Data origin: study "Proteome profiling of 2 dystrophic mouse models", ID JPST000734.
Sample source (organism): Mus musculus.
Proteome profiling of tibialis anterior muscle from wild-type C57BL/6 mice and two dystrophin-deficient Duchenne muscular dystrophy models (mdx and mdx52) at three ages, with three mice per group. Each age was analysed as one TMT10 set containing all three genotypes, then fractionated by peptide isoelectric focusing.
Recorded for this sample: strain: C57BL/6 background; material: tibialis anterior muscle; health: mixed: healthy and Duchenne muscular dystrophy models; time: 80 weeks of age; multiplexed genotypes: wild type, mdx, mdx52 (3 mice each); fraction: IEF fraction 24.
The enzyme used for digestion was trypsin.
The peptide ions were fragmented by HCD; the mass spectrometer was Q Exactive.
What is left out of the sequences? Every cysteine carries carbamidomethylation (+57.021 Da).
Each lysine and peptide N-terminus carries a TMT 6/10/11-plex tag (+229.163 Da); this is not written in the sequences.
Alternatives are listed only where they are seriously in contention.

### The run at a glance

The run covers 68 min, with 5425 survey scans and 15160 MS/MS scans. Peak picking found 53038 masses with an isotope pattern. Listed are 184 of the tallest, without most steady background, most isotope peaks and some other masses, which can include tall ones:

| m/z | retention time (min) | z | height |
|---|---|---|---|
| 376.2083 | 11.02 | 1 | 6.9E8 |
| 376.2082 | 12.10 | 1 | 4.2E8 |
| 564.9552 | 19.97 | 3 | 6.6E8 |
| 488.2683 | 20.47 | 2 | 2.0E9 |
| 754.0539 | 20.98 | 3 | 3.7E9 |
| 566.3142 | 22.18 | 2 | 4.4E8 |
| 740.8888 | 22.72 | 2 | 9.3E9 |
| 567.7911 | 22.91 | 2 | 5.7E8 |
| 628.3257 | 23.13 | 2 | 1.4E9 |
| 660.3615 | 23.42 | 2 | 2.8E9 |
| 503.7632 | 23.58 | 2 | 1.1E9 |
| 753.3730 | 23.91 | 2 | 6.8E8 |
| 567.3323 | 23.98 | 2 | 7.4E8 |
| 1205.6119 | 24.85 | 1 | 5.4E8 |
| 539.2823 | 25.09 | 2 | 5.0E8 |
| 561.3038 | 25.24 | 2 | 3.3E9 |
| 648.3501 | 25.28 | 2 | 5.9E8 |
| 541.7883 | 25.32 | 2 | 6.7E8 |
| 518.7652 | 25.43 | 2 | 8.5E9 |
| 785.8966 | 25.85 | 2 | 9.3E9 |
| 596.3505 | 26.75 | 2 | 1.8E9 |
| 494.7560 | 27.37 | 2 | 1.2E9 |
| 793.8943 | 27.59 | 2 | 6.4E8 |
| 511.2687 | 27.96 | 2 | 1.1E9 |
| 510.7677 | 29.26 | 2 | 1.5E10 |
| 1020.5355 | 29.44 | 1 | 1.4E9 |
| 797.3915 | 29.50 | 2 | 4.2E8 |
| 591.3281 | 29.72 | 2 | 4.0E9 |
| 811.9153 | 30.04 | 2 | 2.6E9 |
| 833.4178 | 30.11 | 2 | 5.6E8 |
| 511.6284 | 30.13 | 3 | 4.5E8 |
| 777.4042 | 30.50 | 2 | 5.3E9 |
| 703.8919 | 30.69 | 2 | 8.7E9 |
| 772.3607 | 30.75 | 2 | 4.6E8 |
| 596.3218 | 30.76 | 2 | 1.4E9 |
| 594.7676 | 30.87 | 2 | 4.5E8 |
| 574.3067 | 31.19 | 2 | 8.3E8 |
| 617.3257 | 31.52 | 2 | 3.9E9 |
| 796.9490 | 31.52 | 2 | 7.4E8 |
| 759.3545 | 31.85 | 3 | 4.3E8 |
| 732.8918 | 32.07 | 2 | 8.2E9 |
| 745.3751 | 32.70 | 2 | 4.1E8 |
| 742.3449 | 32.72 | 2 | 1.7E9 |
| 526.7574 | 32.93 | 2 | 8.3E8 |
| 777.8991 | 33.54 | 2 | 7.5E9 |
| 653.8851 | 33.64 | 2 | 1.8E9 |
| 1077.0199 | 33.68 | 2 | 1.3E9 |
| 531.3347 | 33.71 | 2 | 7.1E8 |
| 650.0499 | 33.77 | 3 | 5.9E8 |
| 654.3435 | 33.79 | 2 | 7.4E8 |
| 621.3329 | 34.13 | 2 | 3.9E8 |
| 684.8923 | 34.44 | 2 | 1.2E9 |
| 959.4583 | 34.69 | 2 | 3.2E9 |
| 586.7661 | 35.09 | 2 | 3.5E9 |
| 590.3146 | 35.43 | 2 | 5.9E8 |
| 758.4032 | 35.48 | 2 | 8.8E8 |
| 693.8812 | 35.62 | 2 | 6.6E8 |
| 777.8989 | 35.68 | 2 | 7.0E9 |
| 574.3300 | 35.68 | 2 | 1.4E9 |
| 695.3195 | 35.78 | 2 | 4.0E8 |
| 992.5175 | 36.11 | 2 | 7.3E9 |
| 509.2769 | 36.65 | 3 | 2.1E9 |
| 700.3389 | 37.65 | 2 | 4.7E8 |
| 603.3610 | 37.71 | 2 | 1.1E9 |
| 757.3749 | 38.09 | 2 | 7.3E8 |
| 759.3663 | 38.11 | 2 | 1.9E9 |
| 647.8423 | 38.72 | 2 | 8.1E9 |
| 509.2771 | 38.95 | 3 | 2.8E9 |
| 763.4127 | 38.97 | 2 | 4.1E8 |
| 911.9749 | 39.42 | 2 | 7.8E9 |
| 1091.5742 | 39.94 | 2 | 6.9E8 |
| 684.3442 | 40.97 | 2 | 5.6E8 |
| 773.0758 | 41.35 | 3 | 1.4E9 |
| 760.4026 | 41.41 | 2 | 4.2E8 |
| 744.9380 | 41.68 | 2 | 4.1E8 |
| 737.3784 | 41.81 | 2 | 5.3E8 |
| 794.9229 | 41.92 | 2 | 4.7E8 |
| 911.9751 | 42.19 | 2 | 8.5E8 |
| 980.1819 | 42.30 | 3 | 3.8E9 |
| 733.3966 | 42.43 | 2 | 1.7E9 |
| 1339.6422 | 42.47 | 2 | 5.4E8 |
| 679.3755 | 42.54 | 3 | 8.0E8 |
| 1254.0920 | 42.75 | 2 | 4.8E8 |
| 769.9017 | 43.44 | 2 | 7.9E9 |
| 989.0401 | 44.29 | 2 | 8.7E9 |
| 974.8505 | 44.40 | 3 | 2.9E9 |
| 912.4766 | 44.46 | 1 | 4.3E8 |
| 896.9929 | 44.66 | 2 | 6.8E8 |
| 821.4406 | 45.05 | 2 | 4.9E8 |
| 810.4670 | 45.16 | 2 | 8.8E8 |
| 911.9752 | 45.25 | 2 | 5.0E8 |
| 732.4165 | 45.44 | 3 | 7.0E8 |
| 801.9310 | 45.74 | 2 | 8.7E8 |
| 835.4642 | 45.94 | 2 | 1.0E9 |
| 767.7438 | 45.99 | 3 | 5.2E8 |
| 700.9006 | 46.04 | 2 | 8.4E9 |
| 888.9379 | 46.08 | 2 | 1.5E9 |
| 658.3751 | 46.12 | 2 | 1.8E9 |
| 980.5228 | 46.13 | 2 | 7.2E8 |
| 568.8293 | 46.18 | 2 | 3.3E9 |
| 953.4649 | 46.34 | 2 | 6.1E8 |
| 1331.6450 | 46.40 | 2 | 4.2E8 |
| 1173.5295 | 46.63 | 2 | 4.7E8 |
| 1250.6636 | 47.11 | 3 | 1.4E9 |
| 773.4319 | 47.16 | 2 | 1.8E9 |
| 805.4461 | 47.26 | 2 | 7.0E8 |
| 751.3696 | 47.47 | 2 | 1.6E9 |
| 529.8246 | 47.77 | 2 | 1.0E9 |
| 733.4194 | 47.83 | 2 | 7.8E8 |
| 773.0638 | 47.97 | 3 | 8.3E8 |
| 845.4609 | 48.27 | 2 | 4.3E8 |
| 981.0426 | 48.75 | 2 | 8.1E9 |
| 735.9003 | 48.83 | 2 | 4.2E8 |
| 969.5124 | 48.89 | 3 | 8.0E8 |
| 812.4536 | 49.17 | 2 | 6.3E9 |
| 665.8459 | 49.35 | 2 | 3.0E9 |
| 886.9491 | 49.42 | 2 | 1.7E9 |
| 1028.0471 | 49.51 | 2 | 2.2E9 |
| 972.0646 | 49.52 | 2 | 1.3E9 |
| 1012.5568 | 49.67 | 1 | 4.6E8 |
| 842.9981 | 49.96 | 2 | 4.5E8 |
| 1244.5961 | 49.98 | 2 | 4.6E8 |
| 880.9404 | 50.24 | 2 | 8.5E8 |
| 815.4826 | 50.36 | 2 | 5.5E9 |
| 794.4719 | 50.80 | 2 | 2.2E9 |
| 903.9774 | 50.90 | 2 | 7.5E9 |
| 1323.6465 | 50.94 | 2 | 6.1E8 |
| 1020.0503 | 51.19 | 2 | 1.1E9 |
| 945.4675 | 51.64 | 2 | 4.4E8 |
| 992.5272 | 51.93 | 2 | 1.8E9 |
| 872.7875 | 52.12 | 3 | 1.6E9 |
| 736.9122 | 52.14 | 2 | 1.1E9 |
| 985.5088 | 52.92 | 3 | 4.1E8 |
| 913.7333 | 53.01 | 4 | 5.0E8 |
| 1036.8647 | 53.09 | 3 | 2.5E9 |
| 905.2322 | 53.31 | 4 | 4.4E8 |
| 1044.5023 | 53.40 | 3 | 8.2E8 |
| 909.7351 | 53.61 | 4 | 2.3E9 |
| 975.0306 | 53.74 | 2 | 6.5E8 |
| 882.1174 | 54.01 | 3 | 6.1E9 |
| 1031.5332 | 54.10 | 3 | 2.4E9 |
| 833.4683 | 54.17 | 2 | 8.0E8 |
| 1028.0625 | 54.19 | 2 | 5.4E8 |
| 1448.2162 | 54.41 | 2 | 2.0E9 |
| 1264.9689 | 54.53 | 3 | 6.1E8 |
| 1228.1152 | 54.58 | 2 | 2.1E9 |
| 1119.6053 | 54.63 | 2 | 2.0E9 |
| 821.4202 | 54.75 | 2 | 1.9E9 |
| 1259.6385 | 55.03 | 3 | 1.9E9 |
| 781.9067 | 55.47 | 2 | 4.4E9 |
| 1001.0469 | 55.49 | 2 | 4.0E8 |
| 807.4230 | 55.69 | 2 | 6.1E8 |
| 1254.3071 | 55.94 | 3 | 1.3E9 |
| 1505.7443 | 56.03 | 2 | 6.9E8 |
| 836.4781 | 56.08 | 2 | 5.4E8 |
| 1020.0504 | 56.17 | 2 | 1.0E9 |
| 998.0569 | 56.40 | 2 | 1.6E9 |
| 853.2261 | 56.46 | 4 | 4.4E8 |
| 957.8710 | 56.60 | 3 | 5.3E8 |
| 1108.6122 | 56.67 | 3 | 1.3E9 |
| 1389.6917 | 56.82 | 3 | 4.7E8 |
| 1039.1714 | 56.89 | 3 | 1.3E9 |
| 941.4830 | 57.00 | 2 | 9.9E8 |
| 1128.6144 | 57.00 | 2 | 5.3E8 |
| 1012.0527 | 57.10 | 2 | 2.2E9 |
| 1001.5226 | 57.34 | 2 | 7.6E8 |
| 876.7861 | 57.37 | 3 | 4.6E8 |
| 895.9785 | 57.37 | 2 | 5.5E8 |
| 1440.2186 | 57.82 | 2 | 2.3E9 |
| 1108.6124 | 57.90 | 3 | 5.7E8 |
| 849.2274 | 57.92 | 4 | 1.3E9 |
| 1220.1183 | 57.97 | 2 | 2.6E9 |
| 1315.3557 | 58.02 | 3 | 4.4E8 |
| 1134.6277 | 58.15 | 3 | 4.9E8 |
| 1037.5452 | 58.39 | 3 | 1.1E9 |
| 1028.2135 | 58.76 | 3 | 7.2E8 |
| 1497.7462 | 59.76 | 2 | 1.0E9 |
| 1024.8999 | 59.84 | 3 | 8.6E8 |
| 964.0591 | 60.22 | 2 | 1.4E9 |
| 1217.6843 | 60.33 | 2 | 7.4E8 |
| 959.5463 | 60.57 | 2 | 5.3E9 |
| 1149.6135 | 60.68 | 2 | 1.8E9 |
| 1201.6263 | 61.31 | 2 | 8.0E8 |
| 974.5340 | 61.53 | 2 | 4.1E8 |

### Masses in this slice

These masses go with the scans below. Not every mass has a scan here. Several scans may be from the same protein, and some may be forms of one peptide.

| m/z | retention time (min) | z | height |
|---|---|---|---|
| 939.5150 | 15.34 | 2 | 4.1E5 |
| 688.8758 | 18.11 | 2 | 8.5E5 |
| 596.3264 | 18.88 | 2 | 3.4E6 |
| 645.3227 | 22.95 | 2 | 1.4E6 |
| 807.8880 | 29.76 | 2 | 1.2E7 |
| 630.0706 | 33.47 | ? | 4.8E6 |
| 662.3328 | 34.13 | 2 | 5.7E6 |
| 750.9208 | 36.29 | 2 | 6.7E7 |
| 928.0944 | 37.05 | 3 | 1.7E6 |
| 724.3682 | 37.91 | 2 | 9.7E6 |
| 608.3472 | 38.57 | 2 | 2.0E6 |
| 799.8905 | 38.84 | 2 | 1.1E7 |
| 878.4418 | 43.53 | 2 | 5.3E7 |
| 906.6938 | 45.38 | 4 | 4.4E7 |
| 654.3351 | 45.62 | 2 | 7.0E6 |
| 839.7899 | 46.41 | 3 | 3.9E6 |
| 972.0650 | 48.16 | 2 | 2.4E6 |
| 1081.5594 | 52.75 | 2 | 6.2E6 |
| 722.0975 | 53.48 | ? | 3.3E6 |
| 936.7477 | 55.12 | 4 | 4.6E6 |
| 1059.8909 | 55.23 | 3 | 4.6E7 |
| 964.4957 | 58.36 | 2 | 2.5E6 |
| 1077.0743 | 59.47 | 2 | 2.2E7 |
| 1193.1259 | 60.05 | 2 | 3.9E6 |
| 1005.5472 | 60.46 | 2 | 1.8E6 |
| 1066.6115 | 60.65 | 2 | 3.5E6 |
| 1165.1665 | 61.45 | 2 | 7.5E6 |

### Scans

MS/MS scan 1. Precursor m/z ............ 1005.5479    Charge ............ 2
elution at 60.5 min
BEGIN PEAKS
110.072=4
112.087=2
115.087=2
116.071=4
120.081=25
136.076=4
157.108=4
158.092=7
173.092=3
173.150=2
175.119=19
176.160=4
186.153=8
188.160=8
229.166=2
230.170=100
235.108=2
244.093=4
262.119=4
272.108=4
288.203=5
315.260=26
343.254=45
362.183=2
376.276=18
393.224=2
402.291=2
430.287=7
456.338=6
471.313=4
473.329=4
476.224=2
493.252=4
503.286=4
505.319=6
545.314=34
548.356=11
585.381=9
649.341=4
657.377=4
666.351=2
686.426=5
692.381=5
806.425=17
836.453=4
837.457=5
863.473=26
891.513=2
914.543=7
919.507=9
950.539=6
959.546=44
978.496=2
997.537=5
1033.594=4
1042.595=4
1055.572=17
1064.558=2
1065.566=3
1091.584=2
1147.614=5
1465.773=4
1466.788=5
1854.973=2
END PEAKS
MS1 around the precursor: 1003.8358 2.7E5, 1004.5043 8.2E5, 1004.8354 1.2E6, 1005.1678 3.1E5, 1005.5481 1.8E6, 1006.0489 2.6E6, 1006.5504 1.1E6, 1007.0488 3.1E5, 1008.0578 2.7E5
What each peak is:
y1 +R: 175.119
y5: 493.252
y7 +GV: 649.341
y9 +TL: 863.473
y10 +D: 978.496
y11 +I: 1091.584
y14 +FNI: 1465.773
b1 +L: 343.254
b2 +S: 430.287
b3 +D: 545.314
b4 +F: 692.381
b5 +N: 806.425
b6 +I: 919.507
b8 +ID: 1147.614
y1-H2O: 157.108
y1-NH3: 158.092
y3-NH3: 362.183
y5-NH3: 476.224
a1: 315.260
a2: 402.291
a6: 891.513
int. FN: 262.119
immonium R-NH3: 112.087
immonium F: 120.081
whole tag: 230.170
y14 isotope: 1466.788
Leading candidate: LSDFNIIDTLGVGGFGR
Reliability: 99%
Not ruled out: n/a
From: cGMP-dependent protein kinase 1 (Prkg1, P0C605)

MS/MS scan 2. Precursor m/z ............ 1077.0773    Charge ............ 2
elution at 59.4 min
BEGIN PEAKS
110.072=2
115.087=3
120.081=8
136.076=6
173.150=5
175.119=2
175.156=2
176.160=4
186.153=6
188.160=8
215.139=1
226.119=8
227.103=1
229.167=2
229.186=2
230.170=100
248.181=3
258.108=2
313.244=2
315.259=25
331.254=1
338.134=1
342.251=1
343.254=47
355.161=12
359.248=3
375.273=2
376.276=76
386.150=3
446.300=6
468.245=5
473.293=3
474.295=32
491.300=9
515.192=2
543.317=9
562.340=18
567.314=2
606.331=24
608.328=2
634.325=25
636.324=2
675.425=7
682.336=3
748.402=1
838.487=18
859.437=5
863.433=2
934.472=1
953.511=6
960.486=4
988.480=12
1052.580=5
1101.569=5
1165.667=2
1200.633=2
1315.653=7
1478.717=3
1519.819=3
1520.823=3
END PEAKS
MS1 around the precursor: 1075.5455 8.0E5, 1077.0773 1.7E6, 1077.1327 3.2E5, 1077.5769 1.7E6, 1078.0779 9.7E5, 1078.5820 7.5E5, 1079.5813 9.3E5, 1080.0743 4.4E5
What each peak is:
y1 +K: 376.276
y2 +D: 491.300
y3 +A: 562.340
y4 +I: 675.425
y5 +Y: 838.487
y6 +D: 953.511
y7 +V: 1052.580
y8 +I: 1165.667
y11 +PQE: 1519.819
b1 +L: 343.254
b2 +M: 474.295
b3 +C: 634.325
b5 +PQ: 859.437
b6 +E: 988.480
b7 +I: 1101.569
b8 +V: 1200.633
b9 +D: 1315.653
b10 +Y: 1478.717
y1-NH3: 359.248
y2-H2O: 473.293
a1: 315.259
a2: 446.300
a3: 606.331
a6: 960.486
int. PQ: 226.119
int. QE: 258.108
int. PQE: 355.161
int. CPQ: 386.150
int. PQEI: 468.245
int. CPQE: 515.192
int. PQEIV: 567.314
int. PQEIVD: 682.336
immonium Y: 136.076
whole tag: 230.170
y11 isotope: 1520.823
Leading candidate: LMCPQEIVDYIADK
Reliability: 99%
Not ruled out: n/a
From: Acyl carrier protein, mitochondrial (Ndufab1, Q9CR21)

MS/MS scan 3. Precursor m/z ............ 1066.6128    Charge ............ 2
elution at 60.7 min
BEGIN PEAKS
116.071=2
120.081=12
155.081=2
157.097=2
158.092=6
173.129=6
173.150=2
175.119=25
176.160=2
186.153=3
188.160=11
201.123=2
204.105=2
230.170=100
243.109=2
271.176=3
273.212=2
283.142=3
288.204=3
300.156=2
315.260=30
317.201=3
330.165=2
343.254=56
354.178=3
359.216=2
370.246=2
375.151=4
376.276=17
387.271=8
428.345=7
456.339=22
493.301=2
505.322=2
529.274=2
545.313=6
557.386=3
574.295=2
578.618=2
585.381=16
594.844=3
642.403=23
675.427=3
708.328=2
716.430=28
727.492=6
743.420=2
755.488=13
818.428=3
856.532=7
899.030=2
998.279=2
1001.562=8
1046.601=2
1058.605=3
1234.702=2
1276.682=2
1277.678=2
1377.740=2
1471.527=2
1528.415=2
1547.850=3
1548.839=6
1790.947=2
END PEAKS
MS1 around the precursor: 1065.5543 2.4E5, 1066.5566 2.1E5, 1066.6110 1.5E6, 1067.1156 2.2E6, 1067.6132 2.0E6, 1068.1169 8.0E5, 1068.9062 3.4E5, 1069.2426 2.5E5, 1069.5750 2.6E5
What each peak is:
y1 +R: 175.119
y2 +L: 288.204
y3 +V: 387.271
y6 +SLE: 716.430
y9 +GLD: 1001.562
y11 +FQ: 1276.682
y12 +T: 1377.740
y14 +GL: 1547.850
b1 +L: 343.254
b2 +I: 456.339
b3 +E: 585.381
b4 +G: 642.403
b5 +L: 755.488
b6 +T: 856.532
y1-NH3: 158.092
y2-NH3: 271.176
y3-NH3: 370.246
a1: 315.260
a2: 428.345
a3: 557.386
a5: 727.492
int. SL-CO: 173.129
int. SL: 201.123
int. IEG: 300.156
int. SLE: 330.165
immonium F: 120.081
whole tag: 230.170
y11 isotope: 1277.678
Leading candidate: LIEGLTFQGLDSLEVLR
Reliability: 99%
Not ruled out: n/a
From: Leucine-rich repeats and immunoglobulin-like domains protein 1 (Lrig1, P70193)

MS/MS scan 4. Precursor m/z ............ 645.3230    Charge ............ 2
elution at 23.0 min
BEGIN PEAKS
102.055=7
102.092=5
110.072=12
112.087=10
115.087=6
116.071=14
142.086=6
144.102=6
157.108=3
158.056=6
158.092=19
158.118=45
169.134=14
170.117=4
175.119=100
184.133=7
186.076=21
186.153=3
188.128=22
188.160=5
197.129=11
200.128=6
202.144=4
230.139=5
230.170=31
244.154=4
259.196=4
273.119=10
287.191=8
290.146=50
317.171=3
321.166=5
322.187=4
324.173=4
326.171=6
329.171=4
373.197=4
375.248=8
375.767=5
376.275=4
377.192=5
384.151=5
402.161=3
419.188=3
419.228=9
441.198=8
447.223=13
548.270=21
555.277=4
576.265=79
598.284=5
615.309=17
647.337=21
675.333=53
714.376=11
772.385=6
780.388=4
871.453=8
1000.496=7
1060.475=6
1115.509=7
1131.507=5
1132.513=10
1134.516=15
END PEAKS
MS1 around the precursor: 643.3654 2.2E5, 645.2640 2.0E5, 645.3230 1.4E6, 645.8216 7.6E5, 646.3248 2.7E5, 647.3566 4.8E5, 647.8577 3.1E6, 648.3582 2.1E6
What each peak is:
y1 +R: 175.119
y2 +D: 290.146
y3 +E: 419.188
y5 +PV: 615.309
y6 +V: 714.376
b1 +G: 287.191
b2 +C: 447.223
b3 +E: 576.265
b4 +V: 675.333
b5 +P: 772.385
b6 +V: 871.453
b7 +E: 1000.496
y1-H2O: 157.108
y1-NH3: 158.092
y2-NH3: 273.119
y3-NH3: 402.161
y5-NH3: 598.284
a1: 259.196
a2: 419.228
a3: 548.270
a4: 647.337
int. VP-CO: 169.134
int. VP: 197.129
int. EVP: 326.171
int. PVED: 441.198
immonium E: 102.055
immonium R-NH3: 112.087
whole tag: 230.170
Leading candidate: GCEVPVEDR
Reliability: 99%
Not ruled out: n/a
From: UDP-GalNAc:beta-1,3-N-acetylgalactosaminyltransferase 2 (B3galnt2, Q8BG28)

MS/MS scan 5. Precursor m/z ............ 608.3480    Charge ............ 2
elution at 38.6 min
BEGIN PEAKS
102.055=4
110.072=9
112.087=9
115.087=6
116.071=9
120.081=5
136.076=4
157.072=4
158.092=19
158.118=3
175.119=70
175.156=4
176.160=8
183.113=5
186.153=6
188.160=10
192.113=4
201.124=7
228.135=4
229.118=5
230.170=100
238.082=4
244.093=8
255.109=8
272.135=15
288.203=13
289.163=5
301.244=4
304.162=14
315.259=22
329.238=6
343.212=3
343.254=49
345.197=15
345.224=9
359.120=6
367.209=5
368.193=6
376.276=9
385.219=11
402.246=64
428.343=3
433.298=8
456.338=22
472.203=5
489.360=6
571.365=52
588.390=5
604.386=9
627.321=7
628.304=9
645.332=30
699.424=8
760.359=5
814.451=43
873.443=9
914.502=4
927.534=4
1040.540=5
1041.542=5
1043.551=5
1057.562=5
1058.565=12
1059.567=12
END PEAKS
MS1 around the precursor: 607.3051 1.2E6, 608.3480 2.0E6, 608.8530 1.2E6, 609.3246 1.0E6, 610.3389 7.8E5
What each peak is:
y1 +R: 175.119
y2 +N: 289.163
y3 +L: 402.246
y5 +QD: 645.332
y6 +D: 760.359
y7 +L: 873.443
b1 +L: 343.254
b2 +L: 456.338
b3 +D: 571.365
b4 +Q: 699.424
b5 +D: 814.451
b6 +L: 927.534
y1-NH3: 158.092
y2-NH3: 272.135
y3-NH3: 385.219
y5-H2O: 627.321
y5-NH3: 628.304
a1: 315.259
a2: 428.343
int. LD-CO: 201.124
int. LN: 228.135
int. LD: 229.118
int. DQ: 244.093
int. DQD: 359.120
int. LDQD: 472.203
immonium R-NH3: 112.087
whole tag: 230.170
Leading candidate: LLDQDLNR
Reliability: 99%
Not ruled out: n/a
From: Processing of 1, ribonuclease P/MRP family, (S. cerevisiae) (Pop1, Q8K205)

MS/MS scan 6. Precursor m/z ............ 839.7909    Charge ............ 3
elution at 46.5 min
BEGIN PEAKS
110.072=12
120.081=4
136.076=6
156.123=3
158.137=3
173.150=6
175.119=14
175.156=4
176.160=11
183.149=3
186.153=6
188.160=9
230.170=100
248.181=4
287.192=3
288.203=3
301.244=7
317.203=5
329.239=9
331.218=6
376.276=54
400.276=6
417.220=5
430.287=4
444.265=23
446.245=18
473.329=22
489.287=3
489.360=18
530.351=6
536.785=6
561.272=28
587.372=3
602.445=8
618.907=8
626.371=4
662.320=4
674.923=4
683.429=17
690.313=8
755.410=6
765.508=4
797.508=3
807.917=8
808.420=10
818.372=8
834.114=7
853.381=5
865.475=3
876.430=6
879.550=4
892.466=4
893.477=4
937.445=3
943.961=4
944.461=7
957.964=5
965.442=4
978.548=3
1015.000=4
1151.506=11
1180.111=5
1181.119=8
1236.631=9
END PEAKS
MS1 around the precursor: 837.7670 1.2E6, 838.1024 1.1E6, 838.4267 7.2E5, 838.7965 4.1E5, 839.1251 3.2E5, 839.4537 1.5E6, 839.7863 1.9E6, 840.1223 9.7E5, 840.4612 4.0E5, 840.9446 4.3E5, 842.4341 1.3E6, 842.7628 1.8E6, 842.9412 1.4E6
What each peak is:
y1 +K: 376.276
y2 +I: 489.360
y3 +L: 602.445
y4 +Y: 765.508
y5 +N: 879.550
y6++ +K: 618.907
y7++ +E: 683.429
y12++: 978.548
b1 +T: 331.218
b2 +D: 446.245
b3 +D: 561.272
b4 +E: 690.313
b5 +Q: 818.372
b6 +F: 965.442
b8 +AD: 1151.506
b11++ +EKN: 876.430
b12++ +Y: 957.964
a4: 662.320
a6: 937.445
immonium F: 120.081
immonium Y: 136.076
whole tag: 230.170
Leading candidate: TDDEQFADEKNYLIK selected as M+1
Reliability: 99%
Not ruled out: n/a
From: Calcium-binding protein 39-like (Cab39l, Q9DB16)

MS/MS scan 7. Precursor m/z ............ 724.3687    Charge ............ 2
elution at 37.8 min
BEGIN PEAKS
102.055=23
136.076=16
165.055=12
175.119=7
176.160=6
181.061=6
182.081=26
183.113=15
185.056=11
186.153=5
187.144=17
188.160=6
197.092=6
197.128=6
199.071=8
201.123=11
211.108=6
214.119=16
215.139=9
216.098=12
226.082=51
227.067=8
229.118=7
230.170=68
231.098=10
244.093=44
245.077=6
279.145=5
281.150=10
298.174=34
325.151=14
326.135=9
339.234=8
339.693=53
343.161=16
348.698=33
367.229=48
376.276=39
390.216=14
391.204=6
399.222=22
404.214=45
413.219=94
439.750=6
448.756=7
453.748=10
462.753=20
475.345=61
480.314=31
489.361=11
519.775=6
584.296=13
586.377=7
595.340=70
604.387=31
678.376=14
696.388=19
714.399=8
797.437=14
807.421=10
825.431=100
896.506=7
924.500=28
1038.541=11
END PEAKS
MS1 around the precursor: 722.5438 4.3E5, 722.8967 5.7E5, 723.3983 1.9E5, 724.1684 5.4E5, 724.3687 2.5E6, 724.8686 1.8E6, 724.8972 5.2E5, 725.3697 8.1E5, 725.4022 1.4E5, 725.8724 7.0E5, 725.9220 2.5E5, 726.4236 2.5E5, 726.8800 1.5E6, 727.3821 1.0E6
What each peak is:
y1 +Y: 182.081
y2 +V: 281.150
b1 +H: 367.229
b2 +L: 480.314
b3 +D: 595.340
b4 +T: 696.388
b5 +E: 825.431
b5++: 413.219
b6 +V: 924.500
b6++: 462.753
b7 +N: 1038.541
b7++: 519.775
b8++ +E: 584.296
b4-H2O: 678.376
b5-H2O: 807.421
b5-H2O++: 404.214
b6-H2O++: 453.748
a1: 339.234
a5: 797.437
a6: 896.506
int. LD-CO: 201.123
int. VN: 214.119
int. NE-CO: 216.098
int. NE-H2O: 226.082
int. LD: 229.118
int. TE: 231.098
int. NE: 244.093
int. EVN-H2O: 325.151
int. EVN: 343.161
immonium E: 102.055
immonium Y: 136.076
whole tag: 230.170
Leading candidate: HLDTEVNEVY
Reliability: 99%
Not ruled out: n/a
From: Heat shock protein beta-2 (Hspb2, Q99PR8)

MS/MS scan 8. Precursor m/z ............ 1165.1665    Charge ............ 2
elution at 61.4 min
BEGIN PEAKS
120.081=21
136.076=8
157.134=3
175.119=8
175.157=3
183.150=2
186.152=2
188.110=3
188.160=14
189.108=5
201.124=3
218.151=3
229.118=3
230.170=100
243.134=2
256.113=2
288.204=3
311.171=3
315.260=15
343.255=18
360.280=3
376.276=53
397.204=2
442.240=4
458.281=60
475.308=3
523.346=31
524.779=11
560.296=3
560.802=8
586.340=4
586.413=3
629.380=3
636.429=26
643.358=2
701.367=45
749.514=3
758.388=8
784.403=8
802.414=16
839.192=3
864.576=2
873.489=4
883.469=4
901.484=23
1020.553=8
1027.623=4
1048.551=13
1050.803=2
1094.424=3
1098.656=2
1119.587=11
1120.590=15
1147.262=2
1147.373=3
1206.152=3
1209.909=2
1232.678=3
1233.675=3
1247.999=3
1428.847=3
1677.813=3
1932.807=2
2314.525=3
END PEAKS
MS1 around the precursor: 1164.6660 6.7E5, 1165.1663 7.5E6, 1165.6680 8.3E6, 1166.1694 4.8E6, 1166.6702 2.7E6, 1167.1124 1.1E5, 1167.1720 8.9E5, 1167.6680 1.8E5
What each peak is:
y1 +K: 376.276
y2 +F: 523.346
y3 +L: 636.429
y4 +I: 749.514
y10: 1428.847
b1 +L: 343.255
b2 +D: 458.281
b3 +Q: 586.340
b4 +D: 701.367
b5 +T: 802.414
b6 +V: 901.484
b7 +F: 1048.551
b8 +A: 1119.587
b9 +L: 1232.678
b5-H2O: 784.403
b6-H2O: 883.469
a1: 315.260
a6: 873.489
a7: 1020.553
int. TV: 201.124
immonium F: 120.081
immonium Y: 136.076
whole tag: 230.170
b8 isotope: 1120.590
b9 isotope: 1233.675
Leading candidate: LDQDTVFALANYILFK
Reliability: 99%
Not ruled out: n/a
From: Alpha-1-antitrypsin 1-2 (Serpina1b, P22599) (or a close relative)

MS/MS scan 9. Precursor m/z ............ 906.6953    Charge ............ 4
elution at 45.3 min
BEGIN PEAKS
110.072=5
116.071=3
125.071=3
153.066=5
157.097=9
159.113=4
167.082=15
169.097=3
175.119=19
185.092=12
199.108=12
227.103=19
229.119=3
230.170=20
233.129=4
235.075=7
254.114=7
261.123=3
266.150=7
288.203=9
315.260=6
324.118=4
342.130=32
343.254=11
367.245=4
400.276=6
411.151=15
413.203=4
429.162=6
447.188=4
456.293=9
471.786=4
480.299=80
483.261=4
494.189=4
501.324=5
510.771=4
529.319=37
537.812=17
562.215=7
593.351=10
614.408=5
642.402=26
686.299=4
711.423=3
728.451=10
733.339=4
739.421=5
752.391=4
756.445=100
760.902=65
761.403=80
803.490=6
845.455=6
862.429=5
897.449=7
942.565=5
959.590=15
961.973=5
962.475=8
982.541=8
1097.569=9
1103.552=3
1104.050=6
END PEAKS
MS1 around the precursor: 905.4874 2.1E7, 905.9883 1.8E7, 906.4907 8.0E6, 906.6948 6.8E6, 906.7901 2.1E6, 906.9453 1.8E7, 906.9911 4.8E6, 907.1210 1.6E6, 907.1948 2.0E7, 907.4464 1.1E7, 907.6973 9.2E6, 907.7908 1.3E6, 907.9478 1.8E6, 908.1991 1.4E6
What each peak is:
y1 +R: 175.119
y2 +L: 288.203
y4 +PA: 456.293
y5 +H: 593.351
y8 +PIR: 959.590
y8++: 480.299
y9++ +D: 537.812
y13++: 760.902
y16++ +ASD: 897.449
y17++ +E: 961.973
y20++ +PSV: 1103.552
b1 +I: 343.254
b2 +G: 400.276
b3 +E: 529.319
b4 +L: 642.402
b5 +N: 756.445
b7 +PE: 982.541
b8 +D: 1097.569
y8-NH3: 942.565
y8-NH3++: 471.786
y13-NH3++: 752.391
b5-NH3: 739.421
a1: 315.260
a3: 501.324
a4: 614.408
a5: 728.451
int. SP-CO: 157.097
int. SP-H2O: 167.082
int. PA: 169.097
int. SP: 185.092
int. PE-CO: 199.108
int. PE: 227.103
int. VE: 229.119
int. PY-CO: 233.129
int. SM[Oxidation]: 235.075
int. PY: 261.123
int. PED-H2O: 324.118
int. PED: 342.130
int. PIR: 367.245
int. PSVE: 413.203
int. PEDS: 429.162
int. DPYA: 447.188
int. PYADD: 562.215
immonium H: 110.072
whole tag: 230.170
y13++ isotope: 761.403
y17++ isotope: 962.475
y20++ isotope: 1104.050
Leading candidate: IGELNPEDSM[Oxidation]SPSVEASDPYADDPIRHPALR
Reliability: 99%
Not ruled out: n/a
From: Sulfite oxidase, mitochondrial (Suox, Q8R086)

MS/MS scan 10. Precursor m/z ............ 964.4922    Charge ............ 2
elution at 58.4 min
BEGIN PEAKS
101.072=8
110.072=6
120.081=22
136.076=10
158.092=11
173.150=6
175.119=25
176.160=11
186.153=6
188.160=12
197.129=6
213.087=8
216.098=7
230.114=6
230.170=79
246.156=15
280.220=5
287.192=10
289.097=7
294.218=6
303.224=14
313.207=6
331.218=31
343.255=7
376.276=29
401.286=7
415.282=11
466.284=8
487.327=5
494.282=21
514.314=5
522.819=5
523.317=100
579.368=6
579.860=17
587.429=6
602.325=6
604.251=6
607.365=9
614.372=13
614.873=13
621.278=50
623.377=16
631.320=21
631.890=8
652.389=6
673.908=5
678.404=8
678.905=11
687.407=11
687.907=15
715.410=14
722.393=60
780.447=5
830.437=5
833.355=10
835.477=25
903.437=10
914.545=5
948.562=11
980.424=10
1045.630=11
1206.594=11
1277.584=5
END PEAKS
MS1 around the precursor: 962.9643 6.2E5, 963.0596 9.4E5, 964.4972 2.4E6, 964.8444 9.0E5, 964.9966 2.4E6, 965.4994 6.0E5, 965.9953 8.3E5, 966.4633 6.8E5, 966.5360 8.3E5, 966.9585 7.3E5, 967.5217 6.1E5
What each peak is:
y1 +R: 175.119
y5: 621.278
y7 +PD: 833.355
y8 +F: 980.424
y10 +LI: 1206.594
b1 +T: 331.218
b2 +Y: 494.282
b3 +L: 607.365
b4 +D: 722.393
b5 +L: 835.477
b6 +I: 948.562
y1-NH3: 158.092
y5-NH3: 604.251
a1: 303.224
a2: 466.284
a3: 579.368
immonium Q: 101.072
immonium F: 120.081
immonium Y: 136.076
whole tag: 230.170
Leading candidate: TYLDLIFPDCQASR
Reliability: 99%
Not ruled out: n/a
From: Transcobalamin-2 (Tcn2, O88968)

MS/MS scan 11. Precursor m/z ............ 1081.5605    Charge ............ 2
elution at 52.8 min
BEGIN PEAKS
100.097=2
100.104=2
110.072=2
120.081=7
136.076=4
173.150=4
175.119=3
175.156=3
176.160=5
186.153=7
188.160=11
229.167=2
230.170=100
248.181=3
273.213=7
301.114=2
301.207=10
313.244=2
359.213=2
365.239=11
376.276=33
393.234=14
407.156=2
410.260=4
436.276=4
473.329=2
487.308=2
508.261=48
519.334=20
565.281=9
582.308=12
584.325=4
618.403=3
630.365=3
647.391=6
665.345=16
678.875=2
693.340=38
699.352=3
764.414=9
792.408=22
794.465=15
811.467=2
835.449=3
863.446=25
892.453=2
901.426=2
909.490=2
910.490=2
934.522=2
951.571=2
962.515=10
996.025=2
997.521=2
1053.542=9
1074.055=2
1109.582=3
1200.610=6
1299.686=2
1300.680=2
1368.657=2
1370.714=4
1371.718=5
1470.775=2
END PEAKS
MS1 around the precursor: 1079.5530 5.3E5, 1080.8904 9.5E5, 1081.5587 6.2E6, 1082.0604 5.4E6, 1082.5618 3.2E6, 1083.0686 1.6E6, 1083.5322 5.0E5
What each peak is:
y1 +K: 376.276
y2 +E[Methyl]: 519.334
y3 +Q: 647.391
y4 +F: 794.465
y5 +D: 909.490
y7 +GS: 1053.542
y8 +F: 1200.610
y9 +V: 1299.686
y10 +A: 1370.714
b1 +Y: 393.234
b2 +D: 508.261
b3 +G: 565.281
b4 +Q: 693.340
b5 +V: 792.408
b6 +A: 863.446
b7 +V: 962.515
b8 +F: 1109.582
b11 +GSD: 1368.657
y3-NH3: 630.365
y5-NH3: 892.453
a1: 365.239
a4: 665.345
a5: 764.414
a6: 835.449
a7: 934.522
int. DGQ: 301.114
int. FGSD: 407.156
immonium F: 120.081
immonium Y: 136.076
whole tag: 230.170
y5 isotope: 910.490
y9 isotope: 1300.680
y10 isotope: 1371.718
Leading candidate: YDGQVAVFGSDFQE[Methyl]K
Reliability: 90%
Not ruled out: n/a
From: Ubiquitin-like modifier-activating enzyme 1 (Uba1, Q02053)

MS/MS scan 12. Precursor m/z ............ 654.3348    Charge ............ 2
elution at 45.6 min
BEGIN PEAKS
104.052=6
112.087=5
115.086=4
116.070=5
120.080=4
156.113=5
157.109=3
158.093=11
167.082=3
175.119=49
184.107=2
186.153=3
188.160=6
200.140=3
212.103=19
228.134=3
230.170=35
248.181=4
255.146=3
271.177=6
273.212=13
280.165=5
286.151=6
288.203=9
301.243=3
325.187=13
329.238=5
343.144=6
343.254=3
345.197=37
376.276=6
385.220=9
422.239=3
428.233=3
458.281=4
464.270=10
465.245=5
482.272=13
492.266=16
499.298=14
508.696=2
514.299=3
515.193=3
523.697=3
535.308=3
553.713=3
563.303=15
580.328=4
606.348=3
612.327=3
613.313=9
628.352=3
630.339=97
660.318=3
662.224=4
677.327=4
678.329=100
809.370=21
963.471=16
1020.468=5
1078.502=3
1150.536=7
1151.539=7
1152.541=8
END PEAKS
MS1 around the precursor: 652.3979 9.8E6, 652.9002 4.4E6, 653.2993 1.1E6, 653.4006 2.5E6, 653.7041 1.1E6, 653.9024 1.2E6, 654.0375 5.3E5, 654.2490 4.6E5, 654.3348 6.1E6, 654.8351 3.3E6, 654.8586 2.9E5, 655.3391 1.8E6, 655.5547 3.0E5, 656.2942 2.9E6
What each peak is:
y1 +R: 175.119
y2 +L: 288.203
y4 +PN: 499.298
y5 +M: 630.339
y8 +FAD: 963.471
b1 +D: 345.197
b2 +F: 492.266
b3 +A: 563.303
b4 +D: 678.329
b5 +M: 809.370
b7 +PN: 1020.468
y1-H2O: 157.109
y1-NH3: 158.093
y2-NH3: 271.177
y3-NH3: 385.220
y4-NH3: 482.272
y5-NH3: 613.313
b4-H2O: 660.318
a2: 464.270
a3: 535.308
int. PN-CO: 184.107
int. NL-CO: 200.140
int. PN: 212.103
int. NL: 228.134
int. PNL: 325.187
int. MPN: 343.144
immonium M: 104.052
immonium R-NH3: 112.087
immonium F: 120.080
whole tag: 230.170
Leading candidate: DFADMPNLR
Reliability: 99%
Not ruled out: n/a
From: Mimecan (Ogn, Q62000)

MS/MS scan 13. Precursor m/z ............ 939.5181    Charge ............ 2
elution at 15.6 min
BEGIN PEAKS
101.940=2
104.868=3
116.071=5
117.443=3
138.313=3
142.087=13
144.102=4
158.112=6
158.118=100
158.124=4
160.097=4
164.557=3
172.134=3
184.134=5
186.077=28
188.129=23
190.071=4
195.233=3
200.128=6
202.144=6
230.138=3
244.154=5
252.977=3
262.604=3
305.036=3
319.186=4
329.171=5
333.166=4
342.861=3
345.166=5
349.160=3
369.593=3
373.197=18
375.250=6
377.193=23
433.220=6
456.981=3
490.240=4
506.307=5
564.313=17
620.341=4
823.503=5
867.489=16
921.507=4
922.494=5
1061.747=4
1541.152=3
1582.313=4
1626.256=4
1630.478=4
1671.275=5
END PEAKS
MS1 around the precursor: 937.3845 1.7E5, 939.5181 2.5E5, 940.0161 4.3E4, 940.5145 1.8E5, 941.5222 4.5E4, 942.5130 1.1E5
What each peak is: no ion series assigned
Leading candidate: none found

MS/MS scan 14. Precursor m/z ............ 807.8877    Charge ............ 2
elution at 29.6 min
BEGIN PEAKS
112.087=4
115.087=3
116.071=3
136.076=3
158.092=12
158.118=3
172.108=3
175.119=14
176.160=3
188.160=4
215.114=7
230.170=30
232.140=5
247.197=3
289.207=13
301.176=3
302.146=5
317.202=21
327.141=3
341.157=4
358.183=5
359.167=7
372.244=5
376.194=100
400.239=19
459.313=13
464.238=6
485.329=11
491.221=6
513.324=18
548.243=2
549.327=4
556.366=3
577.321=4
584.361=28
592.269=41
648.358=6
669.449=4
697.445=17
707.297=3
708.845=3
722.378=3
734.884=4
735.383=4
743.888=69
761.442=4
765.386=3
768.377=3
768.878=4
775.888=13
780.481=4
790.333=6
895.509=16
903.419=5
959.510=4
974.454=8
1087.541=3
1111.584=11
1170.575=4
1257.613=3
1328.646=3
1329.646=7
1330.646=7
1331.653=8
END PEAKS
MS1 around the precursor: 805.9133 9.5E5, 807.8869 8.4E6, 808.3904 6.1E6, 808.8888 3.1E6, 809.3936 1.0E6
What each peak is:
y1 +R: 175.119
y2 +G: 232.140
y4 +GS: 376.194
y5 +D: 491.221
y6 +T: 592.269
y7 +D: 707.297
b1 +S: 317.202
b2 +M[Oxidation]: 464.238
b3 +I: 577.321
b4 +A: 648.358
b5 +L: 761.442
y1-NH3: 158.092
y2-NH3: 215.114
y3-NH3: 302.146
y4-H2O: 358.183
y4-NH3: 359.167
y8-CH4SO: 790.333
y9-CH4SO: 903.419
y10-CH4SO: 974.454
y11-CH4SO: 1087.541
b2-CH4SO: 400.239
b3-CH4SO: 513.324
b4-CH4SO: 584.361
b5-CH4SO: 697.445
b7-CH4SO: 959.510
a1: 289.207
a3: 549.327
parent-CH4SO++: 775.888
immonium R-NH3: 112.087
whole tag: 230.170
Leading candidate: SM[Oxidation]IALM[Oxidation]DTDGSGR
Reliability: 99%
Not ruled out: n/a
From: Calpain-3 (Capn3, Q64691)

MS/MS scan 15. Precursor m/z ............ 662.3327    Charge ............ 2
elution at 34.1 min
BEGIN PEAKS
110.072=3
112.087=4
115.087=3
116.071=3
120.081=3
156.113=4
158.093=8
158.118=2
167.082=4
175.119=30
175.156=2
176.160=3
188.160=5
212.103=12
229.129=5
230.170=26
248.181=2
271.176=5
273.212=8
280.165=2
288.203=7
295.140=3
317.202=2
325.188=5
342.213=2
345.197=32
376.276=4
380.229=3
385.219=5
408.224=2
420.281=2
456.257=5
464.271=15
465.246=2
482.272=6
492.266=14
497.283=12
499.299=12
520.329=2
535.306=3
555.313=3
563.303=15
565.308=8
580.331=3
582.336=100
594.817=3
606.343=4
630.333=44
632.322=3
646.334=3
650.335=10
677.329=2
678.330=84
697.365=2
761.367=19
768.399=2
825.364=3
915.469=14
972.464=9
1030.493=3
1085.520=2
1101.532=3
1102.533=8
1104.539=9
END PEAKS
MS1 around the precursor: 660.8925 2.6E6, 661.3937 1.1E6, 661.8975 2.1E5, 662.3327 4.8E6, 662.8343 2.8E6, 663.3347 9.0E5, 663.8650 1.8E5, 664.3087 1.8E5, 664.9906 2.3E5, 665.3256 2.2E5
Against scan 12, this peptide measures about 16.00 Da heavier. Recurring here: scan 12's b1, b2, b3, b4, y1, y2 and y4. Moved by the same mass: that scan's b5 to 825.364, y5 to 646.334.
What each peak is:
y1 +R: 175.119
y2 +L: 288.203
y4 +PN: 499.299
y5 +M[Oxidation]: 646.334
y6 +D: 761.367
b1 +D: 345.197
b2 +F: 492.266
b3 +A: 563.303
b4 +D: 678.330
b5 +M[Oxidation]: 825.364
y1-NH3: 158.093
y2-NH3: 271.176
y3-NH3: 385.219
y4-NH3: 482.272
y5-CH4SO: 582.336
y6-CH4SO: 697.365
y7-CH4SO: 768.399
y8-CH4SO: 915.469
b7-CH4SO: 972.464
a1: 317.202
a2: 464.271
a3: 535.306
a4: 650.335
parent-CH4SO++: 630.333
int. PN: 212.103
int. PNL: 325.188
immonium R-NH3: 112.087
immonium F: 120.081
whole tag: 230.170
Leading candidate: DFADM[Oxidation]PNLR
Reliability: 99%
Not ruled out: n/a
From: Mimecan (Ogn, Q62000)

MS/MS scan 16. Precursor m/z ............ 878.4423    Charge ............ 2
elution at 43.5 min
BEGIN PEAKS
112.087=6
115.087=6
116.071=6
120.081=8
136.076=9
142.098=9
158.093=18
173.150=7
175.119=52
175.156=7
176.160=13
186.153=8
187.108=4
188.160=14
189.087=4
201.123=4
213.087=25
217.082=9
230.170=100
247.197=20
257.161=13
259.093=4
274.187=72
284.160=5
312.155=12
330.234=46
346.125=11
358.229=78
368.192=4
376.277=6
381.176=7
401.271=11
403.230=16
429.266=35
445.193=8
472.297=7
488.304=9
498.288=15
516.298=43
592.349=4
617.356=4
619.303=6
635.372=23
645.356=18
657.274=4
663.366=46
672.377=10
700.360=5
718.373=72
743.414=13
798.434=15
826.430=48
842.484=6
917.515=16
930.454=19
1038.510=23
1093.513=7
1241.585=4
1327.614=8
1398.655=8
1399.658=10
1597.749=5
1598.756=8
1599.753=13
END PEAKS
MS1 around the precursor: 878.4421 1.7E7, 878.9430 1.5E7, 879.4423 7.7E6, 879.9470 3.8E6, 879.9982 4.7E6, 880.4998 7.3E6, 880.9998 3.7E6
What each peak is:
y1 +R: 175.119
y2 +V: 274.187
y3 +E: 403.230
y5 +SE: 619.303
y6 +V: 718.373
y8 +PD: 930.454
y9 +Y: 1093.513
y11 +SF: 1327.614
y12 +A: 1398.655
b1 +Q: 358.229
b2 +A: 429.266
b3 +S: 516.298
b4 +F: 663.366
b5 +Y: 826.430
b7 +PD: 1038.510
y1-NH3: 158.093
y2-NH3: 257.161
y6-H2O: 700.360
b3-H2O: 498.288
b4-H2O: 645.356
a1: 330.234
a2: 401.271
a3: 488.304
a4: 635.372
a5: 798.434
int. VS: 187.108
int. SE-CO: 189.087
int. PD: 213.087
int. SE: 217.082
int. EE: 259.093
int. PDV: 312.155
int. SEE: 346.125
int. VSEE: 445.193
int. PDVSEE: 657.274
immonium R-NH3: 112.087
immonium F: 120.081
immonium Y: 136.076
whole tag: 230.170
y12 isotope: 1399.658
Leading candidate: QASFYPDVSEEVR
Reliability: 99%
Not ruled out: n/a
From: Talin-2 (Tln2, Q71LX4)

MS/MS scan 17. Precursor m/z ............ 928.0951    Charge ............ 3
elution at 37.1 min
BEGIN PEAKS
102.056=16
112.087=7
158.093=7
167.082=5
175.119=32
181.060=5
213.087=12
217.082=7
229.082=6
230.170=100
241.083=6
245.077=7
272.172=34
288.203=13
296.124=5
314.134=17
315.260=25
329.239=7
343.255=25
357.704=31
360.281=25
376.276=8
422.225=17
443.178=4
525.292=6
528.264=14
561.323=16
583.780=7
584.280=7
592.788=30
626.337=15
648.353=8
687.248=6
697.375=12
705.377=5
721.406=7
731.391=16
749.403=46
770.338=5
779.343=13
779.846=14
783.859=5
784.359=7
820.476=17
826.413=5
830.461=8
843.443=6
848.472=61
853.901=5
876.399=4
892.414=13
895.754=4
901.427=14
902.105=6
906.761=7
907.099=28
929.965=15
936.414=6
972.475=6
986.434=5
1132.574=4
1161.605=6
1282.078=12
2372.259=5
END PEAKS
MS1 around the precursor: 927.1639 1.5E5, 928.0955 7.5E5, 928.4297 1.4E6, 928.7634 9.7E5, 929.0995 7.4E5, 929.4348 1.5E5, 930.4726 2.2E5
What each peak is:
y1 +R: 175.119
y2 +P: 272.172
y6++: 357.704
y7 +E: 843.443
y7++: 422.225
b1 +I: 343.255
b2 +W[Dioxidation]: 561.323
b3 +S: 648.353
b4 +T: 749.403
b5 +V: 848.472
b8 +PTD: 1161.605
y1-NH3: 158.093
y4-NH3: 525.292
y5-NH3: 626.337
y6-NH3: 697.375
y7-NH3: 826.413
b4-H2O: 731.391
b5-H2O: 830.461
a1: 315.260
a4: 721.406
a5: 820.476
parent-CH4SO+++: 906.761
int. TD: 217.082
int. DE: 245.077
int. PTD-H2O: 296.124
int. PTD: 314.134
int. PTDE: 443.178
int. PTDEED: 687.248
immonium E: 102.056
immonium R-NH3: 112.087
whole tag: 230.170
Leading candidate: IW[Dioxidation]STVPTDEEDEM[Oxidation]EEATNRPR
Reliability: 90%
Not ruled out: n/a
From: Ribosome biogenesis protein WDR12 (Wdr12, Q9JJA4)

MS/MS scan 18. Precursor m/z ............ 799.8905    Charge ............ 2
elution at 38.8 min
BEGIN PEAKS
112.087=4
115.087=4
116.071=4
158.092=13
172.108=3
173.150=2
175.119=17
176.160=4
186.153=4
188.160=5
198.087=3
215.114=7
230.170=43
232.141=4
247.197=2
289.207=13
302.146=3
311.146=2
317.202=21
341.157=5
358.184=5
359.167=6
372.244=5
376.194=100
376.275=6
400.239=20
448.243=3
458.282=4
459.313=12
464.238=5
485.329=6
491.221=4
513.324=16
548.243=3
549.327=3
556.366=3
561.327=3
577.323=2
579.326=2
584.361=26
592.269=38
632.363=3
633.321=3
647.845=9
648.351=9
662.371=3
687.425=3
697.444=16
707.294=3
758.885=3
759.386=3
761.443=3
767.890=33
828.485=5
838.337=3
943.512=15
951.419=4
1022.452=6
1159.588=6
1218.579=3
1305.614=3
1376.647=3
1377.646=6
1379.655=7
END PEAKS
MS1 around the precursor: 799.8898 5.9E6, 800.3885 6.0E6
Against scan 14, this peptide measures about 15.99 Da lighter. The peaks in common include that scan's b3, b5, y1, y2, y4, y5, y6 and y7.
What each peak is:
y1 +R: 175.119
y2 +G: 232.141
y4 +GS: 376.194
y5 +D: 491.221
y6 +T: 592.269
y7 +D: 707.294
y8 +M: 838.337
y9 +L: 951.419
y10 +A: 1022.452
b1 +S: 317.202
b2 +M[Oxidation]: 464.238
b3 +I: 577.323
b5 +AL: 761.443
y1-NH3: 158.092
y2-NH3: 215.114
y3-NH3: 302.146
y4-H2O: 358.184
y4-NH3: 359.167
y12-CH4SO: 1218.579
b2-CH4SO: 400.239
b3-CH4SO: 513.324
b4-CH4SO: 584.361
b5-CH4SO: 697.444
b6-CH4SO: 828.485
b7-CH4SO: 943.512
b9-CH4SO: 1159.588
a1: 289.207
a3: 549.327
parent-CH4SO++: 767.890
immonium R-NH3: 112.087
whole tag: 230.170
Leading candidate: SM[Oxidation]IALMDTDGSGR
Reliability: 99%
Not ruled out: n/a
From: Calpain-3 (Capn3, Q64691)

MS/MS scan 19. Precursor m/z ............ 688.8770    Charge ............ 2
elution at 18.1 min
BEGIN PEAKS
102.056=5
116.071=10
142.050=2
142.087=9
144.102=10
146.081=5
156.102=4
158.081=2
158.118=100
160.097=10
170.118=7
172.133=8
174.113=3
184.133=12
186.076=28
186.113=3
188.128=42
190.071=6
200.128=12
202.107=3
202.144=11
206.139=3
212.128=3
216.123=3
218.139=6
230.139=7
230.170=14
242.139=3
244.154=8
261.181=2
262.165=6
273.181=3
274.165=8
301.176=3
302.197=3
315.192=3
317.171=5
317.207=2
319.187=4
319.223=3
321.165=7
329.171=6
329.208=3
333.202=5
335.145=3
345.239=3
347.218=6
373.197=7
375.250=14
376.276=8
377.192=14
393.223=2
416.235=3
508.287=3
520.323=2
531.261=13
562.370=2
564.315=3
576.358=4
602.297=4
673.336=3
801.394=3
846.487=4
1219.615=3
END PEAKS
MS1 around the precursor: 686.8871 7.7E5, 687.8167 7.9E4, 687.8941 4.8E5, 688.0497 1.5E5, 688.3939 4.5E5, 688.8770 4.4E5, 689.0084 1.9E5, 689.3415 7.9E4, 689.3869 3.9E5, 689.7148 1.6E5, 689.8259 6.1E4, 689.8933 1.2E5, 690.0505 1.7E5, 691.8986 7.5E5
What each peak is:
y1 +K: 376.276
y3 +AE: 576.358
y6 +AAQ: 846.487
b2 +GE: 416.235
b3 +D: 531.261
b4 +A: 602.297
b5 +A: 673.336
b6 +Q: 801.394
immonium E: 102.056
whole tag: 230.170
Leading candidate: GEDAAQAEK
Reliability: 90%
Not ruled out: n/a
From: Caveolae-associated protein 2 (Cavin2, Q63918)

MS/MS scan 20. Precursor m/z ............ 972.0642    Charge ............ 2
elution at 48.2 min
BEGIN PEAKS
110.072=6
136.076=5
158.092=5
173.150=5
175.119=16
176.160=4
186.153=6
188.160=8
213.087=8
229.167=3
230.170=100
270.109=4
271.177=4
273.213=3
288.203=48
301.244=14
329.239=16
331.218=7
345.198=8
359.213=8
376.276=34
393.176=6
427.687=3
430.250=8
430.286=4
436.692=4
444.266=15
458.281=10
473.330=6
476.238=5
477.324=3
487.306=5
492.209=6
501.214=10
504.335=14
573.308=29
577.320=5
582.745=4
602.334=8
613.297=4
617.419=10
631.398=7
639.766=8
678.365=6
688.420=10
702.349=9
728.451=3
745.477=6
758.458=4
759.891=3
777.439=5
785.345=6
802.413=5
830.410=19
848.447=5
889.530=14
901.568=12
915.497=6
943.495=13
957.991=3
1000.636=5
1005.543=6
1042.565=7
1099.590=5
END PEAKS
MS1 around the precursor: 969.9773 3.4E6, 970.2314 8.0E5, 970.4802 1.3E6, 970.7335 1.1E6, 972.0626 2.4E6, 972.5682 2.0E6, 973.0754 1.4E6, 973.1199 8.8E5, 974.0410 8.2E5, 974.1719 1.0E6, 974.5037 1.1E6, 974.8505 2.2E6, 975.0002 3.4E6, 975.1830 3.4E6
What each peak is:
y1 +K: 376.276
y2 +Q: 504.335
y3 +L: 617.419
y4 +Q: 745.477
y6 +GV: 901.568
y7 +V: 1000.636
b1 +V: 329.239
b2 +E: 458.281
b3 +D: 573.308
b4 +E: 702.349
b5 +Q: 830.410
b6 +L: 943.495
b7 +V: 1042.565
b8 +G: 1099.590
y2-NH3: 487.306
y4-NH3: 728.451
a1: 301.244
a2: 430.286
a5: 802.413
a6: 915.497
whole tag: 230.170
Leading candidate: VEDEQLVGVQLQK
Reliability: 99%
Not ruled out: n/a
From: Myosin-7B (Myh7b, A2AQP0)

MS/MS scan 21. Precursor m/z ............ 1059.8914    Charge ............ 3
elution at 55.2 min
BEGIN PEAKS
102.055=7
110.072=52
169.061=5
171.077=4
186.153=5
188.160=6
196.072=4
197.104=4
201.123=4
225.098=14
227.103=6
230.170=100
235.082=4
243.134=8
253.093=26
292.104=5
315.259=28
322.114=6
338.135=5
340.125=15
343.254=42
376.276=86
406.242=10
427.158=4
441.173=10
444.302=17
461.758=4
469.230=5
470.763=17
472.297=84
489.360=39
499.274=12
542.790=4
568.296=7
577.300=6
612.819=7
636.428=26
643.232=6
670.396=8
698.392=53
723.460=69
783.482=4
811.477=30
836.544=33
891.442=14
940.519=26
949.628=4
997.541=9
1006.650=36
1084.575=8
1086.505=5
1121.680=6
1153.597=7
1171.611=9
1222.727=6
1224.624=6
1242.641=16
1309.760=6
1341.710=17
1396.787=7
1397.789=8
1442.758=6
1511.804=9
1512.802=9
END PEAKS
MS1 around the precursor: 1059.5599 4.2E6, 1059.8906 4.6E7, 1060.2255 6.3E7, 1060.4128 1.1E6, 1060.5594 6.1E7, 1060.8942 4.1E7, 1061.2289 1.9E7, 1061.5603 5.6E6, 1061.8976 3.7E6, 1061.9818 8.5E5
What each peak is:
y1 +K: 376.276
y2 +I: 489.360
y3 +F: 636.428
y4 +S: 723.460
y5 +I: 836.544
y6 +L: 949.628
y7 +G: 1006.650
y8 +N[Deamidated]: 1121.680
y9 +T: 1222.727
y10 +S: 1309.760
y11 +S: 1396.787
y12 +D: 1511.804
b1 +I: 343.254
b2 +E: 472.297
b4 +PE: 698.392
b5 +L: 811.477
b6 +E: 940.519
b7 +G: 997.541
b8 +S: 1084.575
b9 +S: 1171.611
b10 +A: 1242.641
b11 +V: 1341.710
b12 +T: 1442.758
b15++ +SHD: 891.442
b19++: 1086.505
b9-H2O: 1153.597
b10-H2O: 1224.624
a1: 315.259
a2: 444.302
a4: 670.396
a5: 783.482
int. SH-CO: 197.104
int. VT: 201.123
int. SH: 225.098
int. EP: 227.103
int. EL: 243.134
int. HD: 253.093
int. SHD-H2O: 322.114
int. SHD: 340.125
int. SHDS: 427.158
int. TSHD: 441.173
int. EPEL: 469.230
immonium E: 102.055
immonium H: 110.072
whole tag: 230.170
y11 isotope: 1397.789
y12 isotope: 1512.802
Leading candidate: IEPELEGSSAVTSHDSSTN[Deamidated]GLISFIK
Reliability: 99%
Not ruled out: n/a
From: Glucose-6-phosphate isomerase (Gpi, P06745)

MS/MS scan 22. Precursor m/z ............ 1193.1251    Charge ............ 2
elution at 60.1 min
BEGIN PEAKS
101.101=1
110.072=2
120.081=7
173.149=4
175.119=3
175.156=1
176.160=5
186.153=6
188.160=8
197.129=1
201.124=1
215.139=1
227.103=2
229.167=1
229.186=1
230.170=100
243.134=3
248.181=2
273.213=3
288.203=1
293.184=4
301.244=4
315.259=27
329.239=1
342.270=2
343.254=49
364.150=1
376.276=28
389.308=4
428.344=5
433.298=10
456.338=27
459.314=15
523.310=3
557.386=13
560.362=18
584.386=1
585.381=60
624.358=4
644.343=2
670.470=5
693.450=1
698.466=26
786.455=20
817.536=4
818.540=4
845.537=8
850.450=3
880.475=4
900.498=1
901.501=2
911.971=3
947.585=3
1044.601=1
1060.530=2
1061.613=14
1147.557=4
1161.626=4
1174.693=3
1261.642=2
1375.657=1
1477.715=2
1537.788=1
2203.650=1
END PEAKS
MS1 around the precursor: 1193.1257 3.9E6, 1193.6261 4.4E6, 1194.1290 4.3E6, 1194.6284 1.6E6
What each peak is:
y1 +K: 376.276
y2 +M[Oxidation]: 523.310
y3 +T: 624.358
y5 +PE: 850.450
b1 +L: 343.254
b2 +L: 456.338
b3 +E: 585.381
b4 +L: 698.466
b5 +F: 845.537
b7 +TD: 1061.613
b8 +L: 1174.693
y2-CH4SO: 459.314
y3-CH4SO: 560.362
y5-CH4SO: 786.455
y6-CH4SO: 900.498
y7-CH4SO: 1060.530
y8-CH4SO: 1147.557
a1: 315.259
a2: 428.344
a3: 557.386
a4: 670.470
a5: 817.536
int. LS: 201.124
int. LE-CO: 215.139
int. PE: 227.103
int. LE: 243.134
int. FTD: 364.150
immonium F: 120.081
whole tag: 230.170
Leading candidate: LLELFTDLSCNPETM[Oxidation]K
Reliability: 99%
Not ruled out: n/a
From: BRO1 domain-containing protein BROX (Brox, Q8K2Q7)

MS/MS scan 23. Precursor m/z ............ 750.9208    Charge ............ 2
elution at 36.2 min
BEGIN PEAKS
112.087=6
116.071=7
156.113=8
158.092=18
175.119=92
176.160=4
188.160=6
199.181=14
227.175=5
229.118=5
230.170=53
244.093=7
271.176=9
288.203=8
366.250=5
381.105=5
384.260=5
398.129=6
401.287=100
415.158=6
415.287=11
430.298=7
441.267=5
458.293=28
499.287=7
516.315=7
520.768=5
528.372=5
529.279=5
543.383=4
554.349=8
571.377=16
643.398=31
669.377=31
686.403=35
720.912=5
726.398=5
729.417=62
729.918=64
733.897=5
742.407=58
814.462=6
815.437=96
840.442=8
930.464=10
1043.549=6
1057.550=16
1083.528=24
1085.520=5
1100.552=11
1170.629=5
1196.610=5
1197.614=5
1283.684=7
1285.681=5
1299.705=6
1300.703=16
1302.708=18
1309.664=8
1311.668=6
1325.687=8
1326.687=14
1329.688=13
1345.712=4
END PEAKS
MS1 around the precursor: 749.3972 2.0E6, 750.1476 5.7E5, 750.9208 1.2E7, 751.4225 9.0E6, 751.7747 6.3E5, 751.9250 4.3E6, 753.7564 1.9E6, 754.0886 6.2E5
What each peak is: no ion series assigned
Leading candidate: none found

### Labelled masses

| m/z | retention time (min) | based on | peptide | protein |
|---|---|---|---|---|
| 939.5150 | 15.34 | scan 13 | unknown | - |
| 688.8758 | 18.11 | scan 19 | GEDAAQAEK | Cavin2 |
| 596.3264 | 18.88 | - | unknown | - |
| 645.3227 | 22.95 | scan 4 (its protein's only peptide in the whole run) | GCEVPVEDR | B3galnt2 (rests on one peptide) |
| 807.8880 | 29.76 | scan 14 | SM[Oxidation]IALM[Oxidation]DTDGSGR | Capn3 |
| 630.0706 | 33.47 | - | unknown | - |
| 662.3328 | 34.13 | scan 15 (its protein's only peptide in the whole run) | DFADM[Oxidation]PNLR | Ogn (rests on one peptide) |
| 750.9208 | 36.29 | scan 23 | unknown | - |
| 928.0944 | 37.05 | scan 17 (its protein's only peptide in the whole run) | IW[Dioxidation]STVPTDEEDEM[Oxidation]EEATNRPR | Wdr12 (rests on one peptide) |
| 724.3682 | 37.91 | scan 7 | HLDTEVNEVY | Hspb2 |
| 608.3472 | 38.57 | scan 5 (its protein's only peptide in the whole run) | LLDQDLNR | Pop1 (rests on one peptide) |
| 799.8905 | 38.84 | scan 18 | SM[Oxidation]IALMDTDGSGR | Capn3 |
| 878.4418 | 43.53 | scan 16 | QASFYPDVSEEVR | Tln2 |
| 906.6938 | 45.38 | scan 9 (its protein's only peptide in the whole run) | IGELNPEDSM[Oxidation]SPSVEASDPYADDPIRHPALR | Suox (rests on one peptide) |
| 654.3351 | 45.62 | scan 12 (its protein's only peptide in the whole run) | DFADMPNLR | Ogn (rests on one peptide) |
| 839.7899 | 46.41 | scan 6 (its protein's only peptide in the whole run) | TDDEQFADEKNYLIK selected as M+1 | Cab39l (rests on one peptide) |
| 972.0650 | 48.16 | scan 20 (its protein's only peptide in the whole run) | VEDEQLVGVQLQK | Myh7b (rests on one peptide) |
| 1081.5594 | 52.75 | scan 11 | YDGQVAVFGSDFQE[Methyl]K | Uba1 |
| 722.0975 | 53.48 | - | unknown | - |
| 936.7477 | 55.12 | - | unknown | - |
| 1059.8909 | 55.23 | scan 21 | IEPELEGSSAVTSHDSSTN[Deamidated]GLISFIK | Gpi |
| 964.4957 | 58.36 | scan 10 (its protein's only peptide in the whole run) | TYLDLIFPDCQASR | Tcn2 (rests on one peptide) |
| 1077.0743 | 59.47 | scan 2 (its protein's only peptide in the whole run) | LMCPQEIVDYIADK | Ndufab1 (rests on one peptide) |
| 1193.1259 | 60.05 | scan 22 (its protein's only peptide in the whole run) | LLELFTDLSCNPETM[Oxidation]K | Brox (rests on one peptide) |
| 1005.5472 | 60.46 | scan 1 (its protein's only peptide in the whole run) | LSDFNIIDTLGVGGFGR | Prkg1 (rests on one peptide) |
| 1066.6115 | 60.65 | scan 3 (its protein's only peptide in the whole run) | LIEGLTFQGLDSLEVLR | Lrig1 (rests on one peptide) |
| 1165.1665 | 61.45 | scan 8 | LDQDTVFALANYILFK | Serpina1b (or a close relative) |